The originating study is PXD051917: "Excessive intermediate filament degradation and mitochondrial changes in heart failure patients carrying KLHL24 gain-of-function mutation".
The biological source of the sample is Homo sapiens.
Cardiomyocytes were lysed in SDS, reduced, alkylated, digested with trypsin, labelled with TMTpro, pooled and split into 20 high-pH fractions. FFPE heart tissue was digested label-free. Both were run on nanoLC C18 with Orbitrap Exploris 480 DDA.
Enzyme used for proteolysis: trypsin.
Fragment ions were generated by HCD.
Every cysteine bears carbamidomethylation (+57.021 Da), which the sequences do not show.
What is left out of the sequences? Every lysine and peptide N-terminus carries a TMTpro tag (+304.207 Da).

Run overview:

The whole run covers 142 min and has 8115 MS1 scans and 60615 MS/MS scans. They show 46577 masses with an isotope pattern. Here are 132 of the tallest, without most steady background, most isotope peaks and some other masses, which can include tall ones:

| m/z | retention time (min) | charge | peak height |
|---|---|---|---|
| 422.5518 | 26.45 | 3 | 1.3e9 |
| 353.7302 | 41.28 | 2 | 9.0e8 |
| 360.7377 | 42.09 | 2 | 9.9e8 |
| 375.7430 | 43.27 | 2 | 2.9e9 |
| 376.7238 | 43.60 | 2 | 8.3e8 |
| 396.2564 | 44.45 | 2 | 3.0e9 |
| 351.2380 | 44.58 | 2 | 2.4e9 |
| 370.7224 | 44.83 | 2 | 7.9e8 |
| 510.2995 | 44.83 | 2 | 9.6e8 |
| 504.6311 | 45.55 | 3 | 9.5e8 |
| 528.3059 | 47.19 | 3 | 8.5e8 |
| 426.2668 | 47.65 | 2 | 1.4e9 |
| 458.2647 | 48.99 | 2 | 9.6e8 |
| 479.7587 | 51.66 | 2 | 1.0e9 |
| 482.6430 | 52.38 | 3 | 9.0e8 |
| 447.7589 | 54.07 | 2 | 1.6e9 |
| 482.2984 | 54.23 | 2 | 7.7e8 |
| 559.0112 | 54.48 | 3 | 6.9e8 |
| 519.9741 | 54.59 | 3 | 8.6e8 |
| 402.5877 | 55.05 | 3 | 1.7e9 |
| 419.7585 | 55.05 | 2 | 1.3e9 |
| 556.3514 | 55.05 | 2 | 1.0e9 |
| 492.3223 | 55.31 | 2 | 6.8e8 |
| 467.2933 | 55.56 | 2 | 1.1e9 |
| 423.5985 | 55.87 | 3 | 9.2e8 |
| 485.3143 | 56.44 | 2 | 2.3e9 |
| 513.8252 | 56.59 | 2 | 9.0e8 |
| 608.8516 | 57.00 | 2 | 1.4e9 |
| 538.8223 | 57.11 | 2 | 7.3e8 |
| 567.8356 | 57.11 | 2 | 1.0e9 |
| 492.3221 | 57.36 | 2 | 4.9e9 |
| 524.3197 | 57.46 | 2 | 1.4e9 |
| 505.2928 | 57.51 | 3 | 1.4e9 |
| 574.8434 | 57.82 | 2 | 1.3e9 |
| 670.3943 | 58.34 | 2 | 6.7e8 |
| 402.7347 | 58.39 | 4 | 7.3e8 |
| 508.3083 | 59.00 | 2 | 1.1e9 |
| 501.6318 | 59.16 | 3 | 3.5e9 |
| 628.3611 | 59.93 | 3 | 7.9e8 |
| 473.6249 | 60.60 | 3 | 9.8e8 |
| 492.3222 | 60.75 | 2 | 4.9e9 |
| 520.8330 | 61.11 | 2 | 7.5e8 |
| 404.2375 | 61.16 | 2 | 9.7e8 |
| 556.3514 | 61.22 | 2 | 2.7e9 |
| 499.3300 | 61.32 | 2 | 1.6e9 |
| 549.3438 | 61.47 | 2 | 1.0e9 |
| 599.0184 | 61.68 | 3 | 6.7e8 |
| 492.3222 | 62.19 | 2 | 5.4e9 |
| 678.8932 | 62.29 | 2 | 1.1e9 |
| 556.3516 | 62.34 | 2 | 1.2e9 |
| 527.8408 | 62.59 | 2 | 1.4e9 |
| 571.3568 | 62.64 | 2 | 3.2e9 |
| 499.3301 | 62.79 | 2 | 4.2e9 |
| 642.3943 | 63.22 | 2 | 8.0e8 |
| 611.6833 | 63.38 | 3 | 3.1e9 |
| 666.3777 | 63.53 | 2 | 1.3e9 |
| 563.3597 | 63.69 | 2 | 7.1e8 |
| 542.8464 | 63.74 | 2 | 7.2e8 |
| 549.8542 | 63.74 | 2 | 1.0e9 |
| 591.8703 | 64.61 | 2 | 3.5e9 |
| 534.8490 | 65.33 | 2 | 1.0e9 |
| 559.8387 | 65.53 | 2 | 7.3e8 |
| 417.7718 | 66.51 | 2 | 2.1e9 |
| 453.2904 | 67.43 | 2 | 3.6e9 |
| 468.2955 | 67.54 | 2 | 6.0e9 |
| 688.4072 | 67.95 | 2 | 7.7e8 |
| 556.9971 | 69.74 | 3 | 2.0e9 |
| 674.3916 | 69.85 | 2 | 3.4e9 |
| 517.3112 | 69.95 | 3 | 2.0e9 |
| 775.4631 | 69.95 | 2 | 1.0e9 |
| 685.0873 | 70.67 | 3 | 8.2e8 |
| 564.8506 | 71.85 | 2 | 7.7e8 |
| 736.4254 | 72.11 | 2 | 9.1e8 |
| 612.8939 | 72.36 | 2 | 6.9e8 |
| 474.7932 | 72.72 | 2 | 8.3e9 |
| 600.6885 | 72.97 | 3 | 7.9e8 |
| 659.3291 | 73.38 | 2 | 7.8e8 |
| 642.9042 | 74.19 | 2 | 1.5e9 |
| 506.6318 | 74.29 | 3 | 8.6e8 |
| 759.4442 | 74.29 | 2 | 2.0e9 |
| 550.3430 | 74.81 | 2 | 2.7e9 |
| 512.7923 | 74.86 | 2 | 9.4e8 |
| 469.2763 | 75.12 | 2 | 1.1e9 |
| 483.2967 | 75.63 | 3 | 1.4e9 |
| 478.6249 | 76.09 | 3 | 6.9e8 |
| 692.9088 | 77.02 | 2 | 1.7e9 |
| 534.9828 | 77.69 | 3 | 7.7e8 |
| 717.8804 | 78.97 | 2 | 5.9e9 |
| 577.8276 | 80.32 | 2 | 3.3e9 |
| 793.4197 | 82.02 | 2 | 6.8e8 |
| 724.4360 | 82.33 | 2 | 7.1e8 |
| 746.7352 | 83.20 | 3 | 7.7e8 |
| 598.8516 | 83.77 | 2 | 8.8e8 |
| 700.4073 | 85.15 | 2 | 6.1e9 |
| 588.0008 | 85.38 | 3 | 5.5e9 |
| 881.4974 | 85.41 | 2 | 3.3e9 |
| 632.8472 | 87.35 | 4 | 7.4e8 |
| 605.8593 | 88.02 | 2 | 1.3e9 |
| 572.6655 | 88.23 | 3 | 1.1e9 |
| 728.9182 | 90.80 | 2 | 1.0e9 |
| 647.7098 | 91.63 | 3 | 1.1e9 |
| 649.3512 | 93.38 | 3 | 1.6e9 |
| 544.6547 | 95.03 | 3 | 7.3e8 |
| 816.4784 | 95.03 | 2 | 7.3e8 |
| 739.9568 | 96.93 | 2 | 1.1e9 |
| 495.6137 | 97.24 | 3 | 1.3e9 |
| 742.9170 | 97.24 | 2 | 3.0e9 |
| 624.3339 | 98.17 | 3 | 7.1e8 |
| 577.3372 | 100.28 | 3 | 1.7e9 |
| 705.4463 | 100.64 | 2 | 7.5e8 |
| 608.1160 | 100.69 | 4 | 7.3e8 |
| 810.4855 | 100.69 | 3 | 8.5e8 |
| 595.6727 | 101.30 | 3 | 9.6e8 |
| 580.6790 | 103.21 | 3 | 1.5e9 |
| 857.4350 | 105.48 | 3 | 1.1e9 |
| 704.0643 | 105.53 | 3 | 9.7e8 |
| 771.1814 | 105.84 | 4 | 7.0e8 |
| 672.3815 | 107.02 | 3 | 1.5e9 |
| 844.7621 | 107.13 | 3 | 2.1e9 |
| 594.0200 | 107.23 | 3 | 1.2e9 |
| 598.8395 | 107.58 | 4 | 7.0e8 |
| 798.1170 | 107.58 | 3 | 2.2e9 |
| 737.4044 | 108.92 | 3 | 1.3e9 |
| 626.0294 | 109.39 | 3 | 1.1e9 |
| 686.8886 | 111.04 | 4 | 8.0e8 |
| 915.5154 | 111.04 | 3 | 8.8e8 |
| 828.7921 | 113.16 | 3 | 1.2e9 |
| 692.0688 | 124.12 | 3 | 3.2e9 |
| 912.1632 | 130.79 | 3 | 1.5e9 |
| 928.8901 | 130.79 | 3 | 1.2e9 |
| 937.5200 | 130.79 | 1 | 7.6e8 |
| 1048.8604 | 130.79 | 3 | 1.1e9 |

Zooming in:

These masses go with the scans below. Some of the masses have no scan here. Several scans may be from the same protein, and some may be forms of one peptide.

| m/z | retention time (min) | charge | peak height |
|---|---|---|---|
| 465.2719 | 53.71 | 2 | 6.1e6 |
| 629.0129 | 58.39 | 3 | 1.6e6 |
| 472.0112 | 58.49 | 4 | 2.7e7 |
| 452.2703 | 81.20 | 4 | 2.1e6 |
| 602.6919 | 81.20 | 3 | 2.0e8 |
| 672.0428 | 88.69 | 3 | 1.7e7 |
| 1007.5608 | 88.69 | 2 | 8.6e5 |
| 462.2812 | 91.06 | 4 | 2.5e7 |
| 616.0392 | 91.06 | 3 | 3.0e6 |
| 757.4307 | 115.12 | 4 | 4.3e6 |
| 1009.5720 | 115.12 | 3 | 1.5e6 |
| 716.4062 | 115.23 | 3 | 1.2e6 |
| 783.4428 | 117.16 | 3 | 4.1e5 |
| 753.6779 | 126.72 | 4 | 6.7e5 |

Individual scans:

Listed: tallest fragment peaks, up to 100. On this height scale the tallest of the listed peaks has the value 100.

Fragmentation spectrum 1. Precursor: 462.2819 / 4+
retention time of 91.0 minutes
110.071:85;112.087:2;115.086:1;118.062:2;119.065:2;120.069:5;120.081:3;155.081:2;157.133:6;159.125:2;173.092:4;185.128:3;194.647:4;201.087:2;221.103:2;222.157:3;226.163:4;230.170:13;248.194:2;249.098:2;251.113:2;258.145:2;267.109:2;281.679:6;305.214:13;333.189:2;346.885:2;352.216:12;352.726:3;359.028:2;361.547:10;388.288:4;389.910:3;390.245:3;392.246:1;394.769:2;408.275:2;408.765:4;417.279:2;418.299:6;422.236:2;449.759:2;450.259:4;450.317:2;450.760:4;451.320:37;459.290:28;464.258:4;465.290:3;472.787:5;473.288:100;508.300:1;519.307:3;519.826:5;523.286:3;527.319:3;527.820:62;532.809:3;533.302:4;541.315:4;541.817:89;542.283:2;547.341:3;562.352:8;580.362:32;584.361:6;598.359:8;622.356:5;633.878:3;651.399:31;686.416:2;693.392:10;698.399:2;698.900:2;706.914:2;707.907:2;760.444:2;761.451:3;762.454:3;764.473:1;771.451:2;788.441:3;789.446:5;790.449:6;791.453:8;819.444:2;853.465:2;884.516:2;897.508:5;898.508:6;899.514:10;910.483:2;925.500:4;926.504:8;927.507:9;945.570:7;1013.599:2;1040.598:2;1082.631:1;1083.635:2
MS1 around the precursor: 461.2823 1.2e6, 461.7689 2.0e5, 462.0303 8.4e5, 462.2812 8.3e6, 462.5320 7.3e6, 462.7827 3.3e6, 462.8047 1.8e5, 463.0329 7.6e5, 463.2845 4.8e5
Fragment ions: 451.320 y1, 226.163 y1++, 580.362 y2, 651.399 y3, 418.299 b1, 547.341 b2, 408.765 b4++, 945.570 b5, 473.288 b5++, 1082.631 b6, 541.817 b6++, 361.547 b6+++, 598.359 b7++, 633.878 b8++, 698.399 b9++, 562.352 y2-H2O, 281.679 y2-H2O++, 884.516 y5-NH3, 686.416 b3-NH3, 532.809 b6-H2O++, 533.302 b6-NH3++, 157.133 int(LA-CO), 173.092 int(AE-CO), 185.128 int(LA), 201.087 int(AE), 249.098 int(EH-H2O), 267.109 int(EH), 110.071 H immonium, 112.087 R-NH3 immonium, 305.214 whole tag, 698.900 b9++ isotope
Candidate peptides:
#1 LERLEHLAEK 99%
Protein: Alpha-actinin-2 (ACTN2, P35609)

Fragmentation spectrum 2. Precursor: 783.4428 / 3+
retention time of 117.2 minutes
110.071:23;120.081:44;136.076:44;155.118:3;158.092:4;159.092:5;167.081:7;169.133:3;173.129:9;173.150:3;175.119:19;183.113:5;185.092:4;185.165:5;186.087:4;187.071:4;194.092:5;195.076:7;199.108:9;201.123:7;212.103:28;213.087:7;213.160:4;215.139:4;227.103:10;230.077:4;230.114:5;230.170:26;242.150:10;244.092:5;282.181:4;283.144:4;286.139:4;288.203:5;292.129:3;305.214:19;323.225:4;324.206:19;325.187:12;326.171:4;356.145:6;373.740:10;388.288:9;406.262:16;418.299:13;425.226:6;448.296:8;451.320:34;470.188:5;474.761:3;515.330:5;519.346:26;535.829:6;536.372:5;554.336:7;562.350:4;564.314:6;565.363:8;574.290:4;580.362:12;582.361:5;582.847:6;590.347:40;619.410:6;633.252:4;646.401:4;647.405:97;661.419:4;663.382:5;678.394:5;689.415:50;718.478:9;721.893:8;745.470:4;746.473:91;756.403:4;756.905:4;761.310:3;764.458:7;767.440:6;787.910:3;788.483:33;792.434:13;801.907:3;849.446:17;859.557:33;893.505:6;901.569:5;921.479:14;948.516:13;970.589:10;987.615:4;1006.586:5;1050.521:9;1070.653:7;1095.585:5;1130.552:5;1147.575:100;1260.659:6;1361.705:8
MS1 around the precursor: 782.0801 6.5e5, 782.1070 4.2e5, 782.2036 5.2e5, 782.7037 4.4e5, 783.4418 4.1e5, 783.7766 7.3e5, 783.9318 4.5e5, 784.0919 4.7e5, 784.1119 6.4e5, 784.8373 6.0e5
Fragment ions: 175.119 y1, 288.203 y2, 515.330 y4, 678.394 y5, 792.434 y6, 921.479 y7, 1050.521 y8, 1147.575 y9, 574.290 y9++, 1260.659 y10, 1361.705 y11, 406.262 b1, 519.346 b2, 647.405 b3, 746.473 b4, 859.557 b5, 987.615 b6, 158.092 y1-NH3, 1130.552 y9-NH3, 970.589 b6-NH3, 1070.653 b7-H2O, 619.410 a3, 718.478 a4, 185.165 int(VL-CO), 199.108 int(PE-CO), 212.103 int(QT-H2O), 213.160 int(VL), 215.139 int(TL), 227.103 int(PE), 230.114 int(QT), 242.150 int(LQ), 244.092 int(EN), 292.129 int(YQ), 356.145 int(PEE), 470.188 int(PEEN), 633.252 int(PEENY), 761.310 int(PEENYQ), 136.076 Y immonium, 305.214 whole tag
Candidate peptides:
#1 TLQVLQTLPEENYQVLR 99%
Protein: Rho GTPase-activating protein 1 (ARHGAP1, Q07960)

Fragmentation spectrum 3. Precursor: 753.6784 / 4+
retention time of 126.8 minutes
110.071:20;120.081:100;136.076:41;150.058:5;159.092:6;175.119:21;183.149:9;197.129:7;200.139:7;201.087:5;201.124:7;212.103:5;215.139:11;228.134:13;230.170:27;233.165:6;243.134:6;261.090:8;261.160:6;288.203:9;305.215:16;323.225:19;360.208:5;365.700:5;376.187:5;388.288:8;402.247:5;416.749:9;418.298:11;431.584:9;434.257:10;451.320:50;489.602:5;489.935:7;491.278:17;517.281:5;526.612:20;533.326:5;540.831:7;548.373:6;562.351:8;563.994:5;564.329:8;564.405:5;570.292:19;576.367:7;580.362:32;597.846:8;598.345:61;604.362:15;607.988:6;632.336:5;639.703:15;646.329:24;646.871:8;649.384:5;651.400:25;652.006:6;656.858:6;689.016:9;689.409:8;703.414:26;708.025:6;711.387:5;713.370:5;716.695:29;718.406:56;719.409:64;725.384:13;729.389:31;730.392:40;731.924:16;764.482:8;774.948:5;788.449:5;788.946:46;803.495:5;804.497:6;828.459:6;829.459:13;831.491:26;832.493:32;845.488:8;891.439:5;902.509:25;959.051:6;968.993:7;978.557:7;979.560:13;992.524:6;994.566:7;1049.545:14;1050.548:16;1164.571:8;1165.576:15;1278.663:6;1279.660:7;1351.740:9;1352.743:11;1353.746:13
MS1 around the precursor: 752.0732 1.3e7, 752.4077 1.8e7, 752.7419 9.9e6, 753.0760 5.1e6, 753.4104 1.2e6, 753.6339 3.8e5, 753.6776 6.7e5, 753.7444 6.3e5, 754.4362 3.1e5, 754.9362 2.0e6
Fragment ions: 451.320 y1, 580.362 y2, 651.400 y3, 764.482 y4, 718.406 y10++, 418.298 b1, 533.326 b2, 540.831 b4++, 598.345 b5++, 646.871 b6++, 703.414 b7++, 731.924 b8++, 788.946 b9++, 845.488 b10++, 902.509 b11++, 959.051 b12++, 994.566 b13++, 562.351 y2-H2O, 305.215 whole tag
Candidate peptides:
#1 LN[+0.9840]KDDPIGNINLAMEIAEK 99%
Protein: Alpha-actinin-2 (ACTN2, P35609)

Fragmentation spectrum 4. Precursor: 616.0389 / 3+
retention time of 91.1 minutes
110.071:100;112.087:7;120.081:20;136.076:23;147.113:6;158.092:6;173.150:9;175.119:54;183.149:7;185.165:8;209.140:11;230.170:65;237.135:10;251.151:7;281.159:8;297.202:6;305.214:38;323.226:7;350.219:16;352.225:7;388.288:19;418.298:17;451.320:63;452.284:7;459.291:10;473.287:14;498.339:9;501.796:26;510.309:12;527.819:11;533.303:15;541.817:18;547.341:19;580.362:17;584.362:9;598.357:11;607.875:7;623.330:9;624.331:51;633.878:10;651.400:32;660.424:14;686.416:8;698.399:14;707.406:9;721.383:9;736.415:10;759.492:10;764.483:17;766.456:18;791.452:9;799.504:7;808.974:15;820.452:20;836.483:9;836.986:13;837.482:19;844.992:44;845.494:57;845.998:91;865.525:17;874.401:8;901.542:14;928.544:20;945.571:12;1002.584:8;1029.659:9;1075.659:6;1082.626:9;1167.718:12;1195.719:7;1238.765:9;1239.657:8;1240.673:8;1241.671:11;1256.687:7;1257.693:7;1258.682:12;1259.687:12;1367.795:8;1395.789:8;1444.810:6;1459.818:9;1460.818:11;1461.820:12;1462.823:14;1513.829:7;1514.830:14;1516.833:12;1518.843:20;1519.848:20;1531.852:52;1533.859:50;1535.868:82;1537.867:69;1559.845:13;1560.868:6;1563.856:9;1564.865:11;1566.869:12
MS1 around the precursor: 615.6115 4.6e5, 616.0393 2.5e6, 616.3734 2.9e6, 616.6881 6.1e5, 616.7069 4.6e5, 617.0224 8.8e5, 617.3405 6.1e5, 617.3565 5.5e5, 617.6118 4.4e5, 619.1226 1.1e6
The same neutral mass as scan 1, at another charge and at about the same time. Recurring here: that scan's b6, b6++, b7++, b8++, b9++, y1, y2 and y3.
Fragment ions: 451.320 y1, 580.362 y2, 651.400 y3, 764.483 y4, 901.542 y5, 418.298 b1, 547.341 b2, 352.225 b3++, 945.571 b5, 473.287 b5++, 1082.626 b6, 541.817 b6++, 1195.719 b7, 598.357 b7++, 633.878 b8++, 1395.789 b9, 698.399 b9++, 686.416 b3-NH3, 799.504 b4-NH3, 928.544 b5-NH3, 533.303 b6-NH3++, 1167.718 a7, 1367.795 a9, 110.071 H immonium, 112.087 R-NH3 immonium, 305.214 whole tag
Candidate peptides:
#1 LERLEHLAEK 99%
Protein: Alpha-actinin-2 (ACTN2, P35609)

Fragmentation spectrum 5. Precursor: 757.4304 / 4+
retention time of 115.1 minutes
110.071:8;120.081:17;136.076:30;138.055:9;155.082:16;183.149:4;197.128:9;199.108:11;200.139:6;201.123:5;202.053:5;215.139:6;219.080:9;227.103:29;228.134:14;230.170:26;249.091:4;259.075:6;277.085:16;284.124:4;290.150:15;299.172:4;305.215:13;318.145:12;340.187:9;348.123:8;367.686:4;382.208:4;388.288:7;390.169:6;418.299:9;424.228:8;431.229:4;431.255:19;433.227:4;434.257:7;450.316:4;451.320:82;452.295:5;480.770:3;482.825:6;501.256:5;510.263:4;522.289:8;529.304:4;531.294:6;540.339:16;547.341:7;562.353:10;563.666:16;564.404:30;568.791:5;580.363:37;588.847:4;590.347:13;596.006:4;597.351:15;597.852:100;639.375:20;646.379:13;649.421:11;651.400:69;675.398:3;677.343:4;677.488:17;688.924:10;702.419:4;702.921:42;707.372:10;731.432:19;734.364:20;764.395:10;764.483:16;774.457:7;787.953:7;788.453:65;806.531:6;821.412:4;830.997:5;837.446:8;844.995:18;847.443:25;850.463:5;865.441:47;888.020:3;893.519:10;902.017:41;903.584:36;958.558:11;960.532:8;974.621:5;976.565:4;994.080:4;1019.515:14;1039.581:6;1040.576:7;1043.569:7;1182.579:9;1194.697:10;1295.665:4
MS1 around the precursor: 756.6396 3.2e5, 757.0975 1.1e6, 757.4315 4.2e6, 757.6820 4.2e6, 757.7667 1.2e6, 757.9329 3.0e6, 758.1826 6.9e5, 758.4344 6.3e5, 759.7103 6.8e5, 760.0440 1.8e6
Compared with scan 3, this peptide measures about 15.01 Da heavier. Shared peaks include scan 3's b1, y1, y2, y3 and y4.
Fragment ions: 451.320 y1, 580.363 y2, 651.400 y3, 764.483 y4, 893.519 y5, 418.299 b1, 482.825 b3++, 540.339 b4++, 1194.697 b5, 597.852 b5++, 646.379 b6++, 702.921 b7++, 731.432 b8++, 788.453 b9++, 844.995 b10++, 902.017 b11++, 958.558 b12++, 994.080 b13++, 562.353 y2-H2O, 976.565 y6-CH4SO, 588.847 b5-H2O++, 200.139 int(NI-CO), 219.080 int(AM[+15.9949]), 228.134 int(NI), 249.091 int(M[+15.9949]E-CO), 259.075 int(M[+15.9949]E-H2O), 277.085 int(M[+15.9949]E), 299.172 int(NLA), 348.123 int(AM[+15.9949]E), 382.208 int(PIGN), 390.169 int(M[+15.9949]EI), 305.215 whole tag
Candidate peptides:
#1 LNKDDPIGNINLAM[+15.9949]EIAEK 99%
Protein: Alpha-actinin-2 (ACTN2, P35609)

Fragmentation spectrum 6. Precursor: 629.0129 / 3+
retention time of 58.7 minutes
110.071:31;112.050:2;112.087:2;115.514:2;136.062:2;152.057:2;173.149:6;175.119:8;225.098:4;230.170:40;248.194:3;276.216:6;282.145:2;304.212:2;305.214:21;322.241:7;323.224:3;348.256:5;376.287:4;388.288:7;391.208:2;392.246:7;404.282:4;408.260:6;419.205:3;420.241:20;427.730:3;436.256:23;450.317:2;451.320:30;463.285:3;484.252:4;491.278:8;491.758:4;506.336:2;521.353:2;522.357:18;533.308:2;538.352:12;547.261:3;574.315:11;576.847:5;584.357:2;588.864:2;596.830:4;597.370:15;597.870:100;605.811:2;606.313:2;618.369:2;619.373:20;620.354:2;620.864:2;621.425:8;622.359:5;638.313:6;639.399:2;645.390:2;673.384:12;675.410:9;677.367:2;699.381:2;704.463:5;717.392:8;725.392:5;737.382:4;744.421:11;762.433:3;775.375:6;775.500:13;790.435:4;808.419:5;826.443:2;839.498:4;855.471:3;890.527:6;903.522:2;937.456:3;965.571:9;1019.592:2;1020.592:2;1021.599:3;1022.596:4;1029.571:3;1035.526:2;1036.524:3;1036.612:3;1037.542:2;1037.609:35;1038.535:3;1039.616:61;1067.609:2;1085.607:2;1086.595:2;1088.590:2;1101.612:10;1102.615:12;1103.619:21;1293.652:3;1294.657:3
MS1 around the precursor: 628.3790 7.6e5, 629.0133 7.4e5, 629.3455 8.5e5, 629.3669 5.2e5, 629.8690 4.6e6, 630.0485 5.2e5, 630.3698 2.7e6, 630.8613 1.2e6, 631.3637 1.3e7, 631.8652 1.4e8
Fragment ions: 451.320 y1, 538.352 y2, 675.410 y3, 790.435 y4, 903.522 y5, 725.392 y10++, 436.256 b1, 533.308 b2, 717.392 b4, 427.730 b5++, 491.758 b6++, 605.811 b8++, 699.381 b4-H2O, 408.260 a1, 110.071 H immonium, 305.214 whole tag, 606.313 b8++ isotope
Candidate peptides:
#1 MPPSHQLDHSK 99%
Protein: Rho GTPase-activating protein 1 (ARHGAP1, Q07960)

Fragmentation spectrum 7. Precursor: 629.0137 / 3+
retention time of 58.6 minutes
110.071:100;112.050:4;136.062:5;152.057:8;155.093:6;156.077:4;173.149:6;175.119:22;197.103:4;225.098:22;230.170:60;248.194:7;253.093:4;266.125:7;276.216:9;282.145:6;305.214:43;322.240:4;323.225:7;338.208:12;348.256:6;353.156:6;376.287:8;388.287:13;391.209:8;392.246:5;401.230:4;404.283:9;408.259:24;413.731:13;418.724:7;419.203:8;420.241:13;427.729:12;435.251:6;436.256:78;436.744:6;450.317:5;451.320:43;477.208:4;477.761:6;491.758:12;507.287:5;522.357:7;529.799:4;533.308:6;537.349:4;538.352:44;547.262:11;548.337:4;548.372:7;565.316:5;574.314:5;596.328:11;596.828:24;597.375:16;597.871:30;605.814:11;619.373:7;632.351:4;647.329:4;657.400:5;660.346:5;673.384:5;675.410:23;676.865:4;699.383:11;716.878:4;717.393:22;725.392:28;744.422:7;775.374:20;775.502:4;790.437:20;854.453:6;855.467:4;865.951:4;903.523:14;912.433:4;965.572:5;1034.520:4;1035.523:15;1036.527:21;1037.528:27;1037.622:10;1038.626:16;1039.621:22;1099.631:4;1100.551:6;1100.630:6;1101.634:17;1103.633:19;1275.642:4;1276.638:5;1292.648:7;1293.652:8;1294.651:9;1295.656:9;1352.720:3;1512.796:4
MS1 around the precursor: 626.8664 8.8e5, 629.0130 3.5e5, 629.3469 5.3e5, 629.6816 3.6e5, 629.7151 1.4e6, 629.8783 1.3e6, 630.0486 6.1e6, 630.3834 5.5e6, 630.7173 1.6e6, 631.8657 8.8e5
Same precursor as scan 6 and at about the same time. Recurring here: scan 6's b6++, b8++, y1, y2, y3, y4, y5 and y10++.
Fragment ions: 451.320 y1, 538.352 y2, 675.410 y3, 338.208 y3++, 790.437 y4, 903.523 y5, 1352.720 y9, 676.865 y9++, 725.392 y10++, 436.256 b1, 533.308 b2, 717.393 b4, 854.453 b5, 427.729 b5++, 491.758 b6++, 605.814 b8++, 657.400 y3-H2O, 507.287 y6-H2O++, 716.878 y10-NH3++, 699.383 b4-H2O, 418.724 b5-H2O++, 408.259 a1, 282.145 int(PPS), 353.156 int(SHQ), 419.203 int(PPSH), 547.262 int(PPSHQ), 660.346 int(PPSHQL), 110.071 H immonium, 305.214 whole tag
Candidate peptides:
#1 MPPSHQLDHSK 99%
Protein: Rho GTPase-activating protein 1 (ARHGAP1, Q07960)

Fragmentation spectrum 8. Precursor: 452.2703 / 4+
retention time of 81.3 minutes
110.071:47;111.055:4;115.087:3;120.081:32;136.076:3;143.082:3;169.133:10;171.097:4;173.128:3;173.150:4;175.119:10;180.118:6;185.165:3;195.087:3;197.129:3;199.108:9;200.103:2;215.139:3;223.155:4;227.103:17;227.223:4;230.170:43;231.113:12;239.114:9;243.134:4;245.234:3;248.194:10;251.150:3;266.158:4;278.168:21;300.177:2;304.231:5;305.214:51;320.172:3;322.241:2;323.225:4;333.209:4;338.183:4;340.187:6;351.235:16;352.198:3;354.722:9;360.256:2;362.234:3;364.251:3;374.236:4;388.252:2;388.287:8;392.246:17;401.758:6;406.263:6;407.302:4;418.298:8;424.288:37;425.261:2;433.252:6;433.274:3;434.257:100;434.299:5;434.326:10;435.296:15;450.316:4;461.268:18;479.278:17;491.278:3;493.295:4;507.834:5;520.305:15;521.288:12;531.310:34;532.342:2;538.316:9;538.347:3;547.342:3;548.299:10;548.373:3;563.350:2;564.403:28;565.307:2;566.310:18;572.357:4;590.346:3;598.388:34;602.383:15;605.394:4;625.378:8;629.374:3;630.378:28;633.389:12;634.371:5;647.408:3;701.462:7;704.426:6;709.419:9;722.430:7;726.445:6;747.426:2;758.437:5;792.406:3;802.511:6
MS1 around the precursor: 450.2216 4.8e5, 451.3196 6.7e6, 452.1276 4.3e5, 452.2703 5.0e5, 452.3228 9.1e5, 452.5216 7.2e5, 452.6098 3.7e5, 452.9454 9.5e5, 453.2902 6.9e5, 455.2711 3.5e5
Fragment ions: 564.403 y2, 701.462 y3, 351.235 y3++, 802.511 y4, 401.758 y4++, 507.834 y6++, 572.357 y7++, 392.246 b1, 479.278 b2, 566.310 b3, 792.406 b5, 563.350 y7-H2O++, 461.268 b2-H2O, 548.299 b3-H2O, 364.251 a1, 538.316 a3, 320.172 int(VTH-H2O), 338.183 int(VTH), 340.187 int(PEL), 352.198 int(THL), 110.071 H immonium, 305.214 whole tag
Candidate peptides:
#1 SSSPELVTHLK 99%
Protein: Rho GTPase-activating protein 1 (ARHGAP1, Q07960)

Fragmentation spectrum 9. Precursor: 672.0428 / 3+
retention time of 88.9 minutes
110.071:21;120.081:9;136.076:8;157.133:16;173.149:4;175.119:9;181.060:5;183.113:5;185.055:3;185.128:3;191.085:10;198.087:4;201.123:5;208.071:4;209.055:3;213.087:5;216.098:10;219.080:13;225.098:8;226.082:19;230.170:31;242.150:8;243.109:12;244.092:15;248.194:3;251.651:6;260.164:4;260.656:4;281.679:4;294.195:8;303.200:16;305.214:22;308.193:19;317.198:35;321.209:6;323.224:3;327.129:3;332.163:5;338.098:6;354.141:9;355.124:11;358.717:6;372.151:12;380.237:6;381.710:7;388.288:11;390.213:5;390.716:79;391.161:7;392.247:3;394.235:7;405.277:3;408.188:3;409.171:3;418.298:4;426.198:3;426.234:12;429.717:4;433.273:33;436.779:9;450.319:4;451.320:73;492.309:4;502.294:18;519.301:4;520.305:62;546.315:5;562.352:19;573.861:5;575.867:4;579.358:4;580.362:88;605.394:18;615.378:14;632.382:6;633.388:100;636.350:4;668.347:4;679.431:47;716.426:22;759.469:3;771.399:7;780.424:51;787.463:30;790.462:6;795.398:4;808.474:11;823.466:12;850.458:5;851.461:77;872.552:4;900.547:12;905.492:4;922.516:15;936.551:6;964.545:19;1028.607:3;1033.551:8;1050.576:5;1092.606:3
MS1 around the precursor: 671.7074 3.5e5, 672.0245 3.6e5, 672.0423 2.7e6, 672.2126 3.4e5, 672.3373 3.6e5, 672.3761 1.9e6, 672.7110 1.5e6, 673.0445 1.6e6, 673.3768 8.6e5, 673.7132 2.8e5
Fragment ions: 451.320 y1, 580.362 y2, 679.431 y3, 808.474 y4, 922.516 y5, 1050.576 y6, 433.273 b1, 520.305 b2, 633.388 b3, 780.424 b4, 851.461 b5, 964.545 b6, 1092.606 b7, 562.352 y2-H2O, 281.679 y2-H2O++, 790.462 y4-H2O, 905.492 y5-NH3, 1033.551 y6-NH3, 502.294 b2-H2O, 615.378 b3-H2O, 716.426 b4-CH4SO, 787.463 b5-CH4SO, 900.547 b6-CH4SO, 1028.607 b7-CH4SO, 405.277 a1, 492.309 a2, 605.394 a3, 823.466 a5, 936.551 a6, 157.133 int(AI-CO), 183.113 int(SI-H2O), 185.128 int(AI), 191.085 int(M[+15.9949]A-CO), 201.123 int(SI), 216.098 int(NE-CO), 219.080 int(M[+15.9949]A), 226.082 int(NE-H2O), 242.150 int(IQ), 243.109 int(QN), 244.092 int(NE), 332.163 int(IM[+15.9949]A), 354.141 int(QNE-H2O), 372.151 int(QNE), 305.214 whole tag
Candidate peptides:
#1 QSIM[+15.9949]AIQNEVEK 99%
Protein: Alpha-actinin-2 (ACTN2, P35609)

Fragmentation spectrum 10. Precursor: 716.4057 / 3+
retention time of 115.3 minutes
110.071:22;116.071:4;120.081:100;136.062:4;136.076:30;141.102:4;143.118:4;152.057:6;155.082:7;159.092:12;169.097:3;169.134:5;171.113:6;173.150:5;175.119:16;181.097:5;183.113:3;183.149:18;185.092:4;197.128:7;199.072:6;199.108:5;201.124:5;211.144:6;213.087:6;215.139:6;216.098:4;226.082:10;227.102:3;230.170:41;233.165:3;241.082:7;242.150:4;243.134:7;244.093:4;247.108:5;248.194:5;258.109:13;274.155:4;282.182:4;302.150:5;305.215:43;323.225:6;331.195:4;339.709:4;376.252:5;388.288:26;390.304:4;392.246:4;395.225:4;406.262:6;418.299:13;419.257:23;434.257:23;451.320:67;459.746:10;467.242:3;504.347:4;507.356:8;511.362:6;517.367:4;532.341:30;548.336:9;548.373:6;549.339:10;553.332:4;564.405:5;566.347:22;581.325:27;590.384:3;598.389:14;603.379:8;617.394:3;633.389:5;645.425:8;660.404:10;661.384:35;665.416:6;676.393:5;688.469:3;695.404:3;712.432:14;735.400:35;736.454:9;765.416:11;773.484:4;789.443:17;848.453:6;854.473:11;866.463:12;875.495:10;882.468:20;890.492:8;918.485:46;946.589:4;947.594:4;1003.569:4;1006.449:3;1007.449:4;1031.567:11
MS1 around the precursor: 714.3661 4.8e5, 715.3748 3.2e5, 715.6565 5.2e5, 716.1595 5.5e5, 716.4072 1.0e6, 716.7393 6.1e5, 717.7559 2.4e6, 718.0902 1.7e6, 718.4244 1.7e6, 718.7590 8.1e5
Fragment ions: 451.320 y1, 598.389 y2, 712.432 y3, 875.495 y4, 419.257 b1, 532.341 b2, 661.384 b3, 789.443 b4, 918.485 b5, 1031.567 b6, 695.404 y3-NH3, 735.400 y9-NH3++, 504.347 a2, 633.389 a3, 890.492 a5, 1003.569 a6, 120.081 F immonium, 136.076 Y immonium, 305.215 whole tag
Candidate peptides:
#1 NLEQEIIQYNFK 99%
Protein: StAR-related lipid transfer protein 3 (STARD3, Q14849)
Further peaks fit a co-eluting peptide: EFPGFLENQKDPLAVDK (4+), giving 566.347 y2, 581.325 b2, 665.416 y3, 736.454 y4, 882.468 b5, 946.589 y6

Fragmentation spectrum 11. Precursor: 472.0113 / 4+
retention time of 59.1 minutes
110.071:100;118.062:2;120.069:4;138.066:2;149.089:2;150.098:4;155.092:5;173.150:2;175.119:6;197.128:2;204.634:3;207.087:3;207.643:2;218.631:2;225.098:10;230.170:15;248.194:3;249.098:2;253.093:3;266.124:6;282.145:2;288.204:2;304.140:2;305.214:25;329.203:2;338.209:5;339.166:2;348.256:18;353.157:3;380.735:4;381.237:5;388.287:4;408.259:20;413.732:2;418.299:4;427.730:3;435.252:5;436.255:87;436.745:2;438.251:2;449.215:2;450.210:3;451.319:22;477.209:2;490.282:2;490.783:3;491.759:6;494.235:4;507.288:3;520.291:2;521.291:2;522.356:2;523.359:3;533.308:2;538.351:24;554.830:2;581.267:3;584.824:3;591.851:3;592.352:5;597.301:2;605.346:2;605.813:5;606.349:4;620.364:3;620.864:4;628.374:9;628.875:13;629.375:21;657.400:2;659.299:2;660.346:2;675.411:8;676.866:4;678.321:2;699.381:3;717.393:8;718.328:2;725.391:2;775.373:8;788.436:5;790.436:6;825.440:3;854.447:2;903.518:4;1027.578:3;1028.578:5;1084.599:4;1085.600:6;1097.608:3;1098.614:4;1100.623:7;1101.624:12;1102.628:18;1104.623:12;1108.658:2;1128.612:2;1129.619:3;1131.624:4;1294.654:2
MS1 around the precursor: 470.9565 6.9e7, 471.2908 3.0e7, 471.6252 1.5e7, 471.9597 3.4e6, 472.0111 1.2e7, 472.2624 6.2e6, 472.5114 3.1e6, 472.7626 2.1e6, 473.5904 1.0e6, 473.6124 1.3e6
Same neutral mass as scan 6, at another charge and at about the same time. The peaks in common include scan 6's b6++, b8++, y1, y2, y3, y4, y5 and y10++.
Fragment ions: 451.319 y1, 538.351 y2, 675.411 y3, 338.209 y3++, 790.436 y4, 903.518 y5, 584.824 y7++, 676.866 y9++, 725.391 y10++, 436.255 b1, 533.308 b2, 717.393 b4, 854.447 b5, 427.730 b5++, 491.759 b6++, 605.813 b8++, 657.400 y3-H2O, 329.203 y3-H2O++, 507.288 y6-H2O++, 699.381 b4-H2O, 597.301 b8-NH3++, 408.259 a1, 207.087 int(SH-H2O), 225.098 int(SH), 253.093 int(DH), 266.124 int(HQ), 282.145 int(PPS), 353.157 int(SHQ), 450.210 int(PSHQ), 494.235 int(HQLD), 660.346 int(PPSHQL), 678.321 int(PSHQLD), 110.071 H immonium, 305.214 whole tag
Candidate peptides:
#1 MPPSHQLDHSK 99%
Protein: Rho GTPase-activating protein 1 (ARHGAP1, Q07960)

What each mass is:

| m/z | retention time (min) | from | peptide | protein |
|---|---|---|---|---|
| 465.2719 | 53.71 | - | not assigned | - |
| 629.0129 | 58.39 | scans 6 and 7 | MPPSHQLDHSK | ARHGAP1 |
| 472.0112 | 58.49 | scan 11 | MPPSHQLDHSK | ARHGAP1 |
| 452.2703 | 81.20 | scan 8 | SSSPELVTHLK | ARHGAP1 |
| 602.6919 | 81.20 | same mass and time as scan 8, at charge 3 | SSSPELVTHLK | ARHGAP1 |
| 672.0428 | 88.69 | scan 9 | QSIM[+15.9949]AIQNEVEK | ACTN2 |
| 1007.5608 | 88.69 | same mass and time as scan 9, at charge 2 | QSIM[+15.9949]AIQNEVEK | ACTN2 |
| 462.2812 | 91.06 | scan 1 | LERLEHLAEK | ACTN2 |
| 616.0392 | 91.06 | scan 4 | LERLEHLAEK | ACTN2 |
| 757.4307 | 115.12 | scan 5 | LNKDDPIGNINLAM[+15.9949]EIAEK | ACTN2 |
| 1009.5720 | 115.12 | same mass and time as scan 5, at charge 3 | LNKDDPIGNINLAM[+15.9949]EIAEK | ACTN2 |
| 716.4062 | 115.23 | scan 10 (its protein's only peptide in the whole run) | NLEQEIIQYNFK | STARD3 (rests on one peptide) |
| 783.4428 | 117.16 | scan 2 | TLQVLQTLPEENYQVLR | ARHGAP1 |
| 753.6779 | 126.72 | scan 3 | LN[+0.9840]KDDPIGNINLAMEIAEK | ACTN2 |

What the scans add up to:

- Scans 1, 3, 4, 5 and 9: 3 peptides of Alpha-actinin-2 (ACTN2, P35609). These scans cover residues 203-221, 396-405 and 573-584 of its 894 residues.
- Scans 2, 6, 7, 8 and 11: 3 peptides of Rho GTPase-activating protein 1 (ARHGAP1, Q07960). These scans cover residues 49-59, 93-103 and 353-369 of its 439 residues.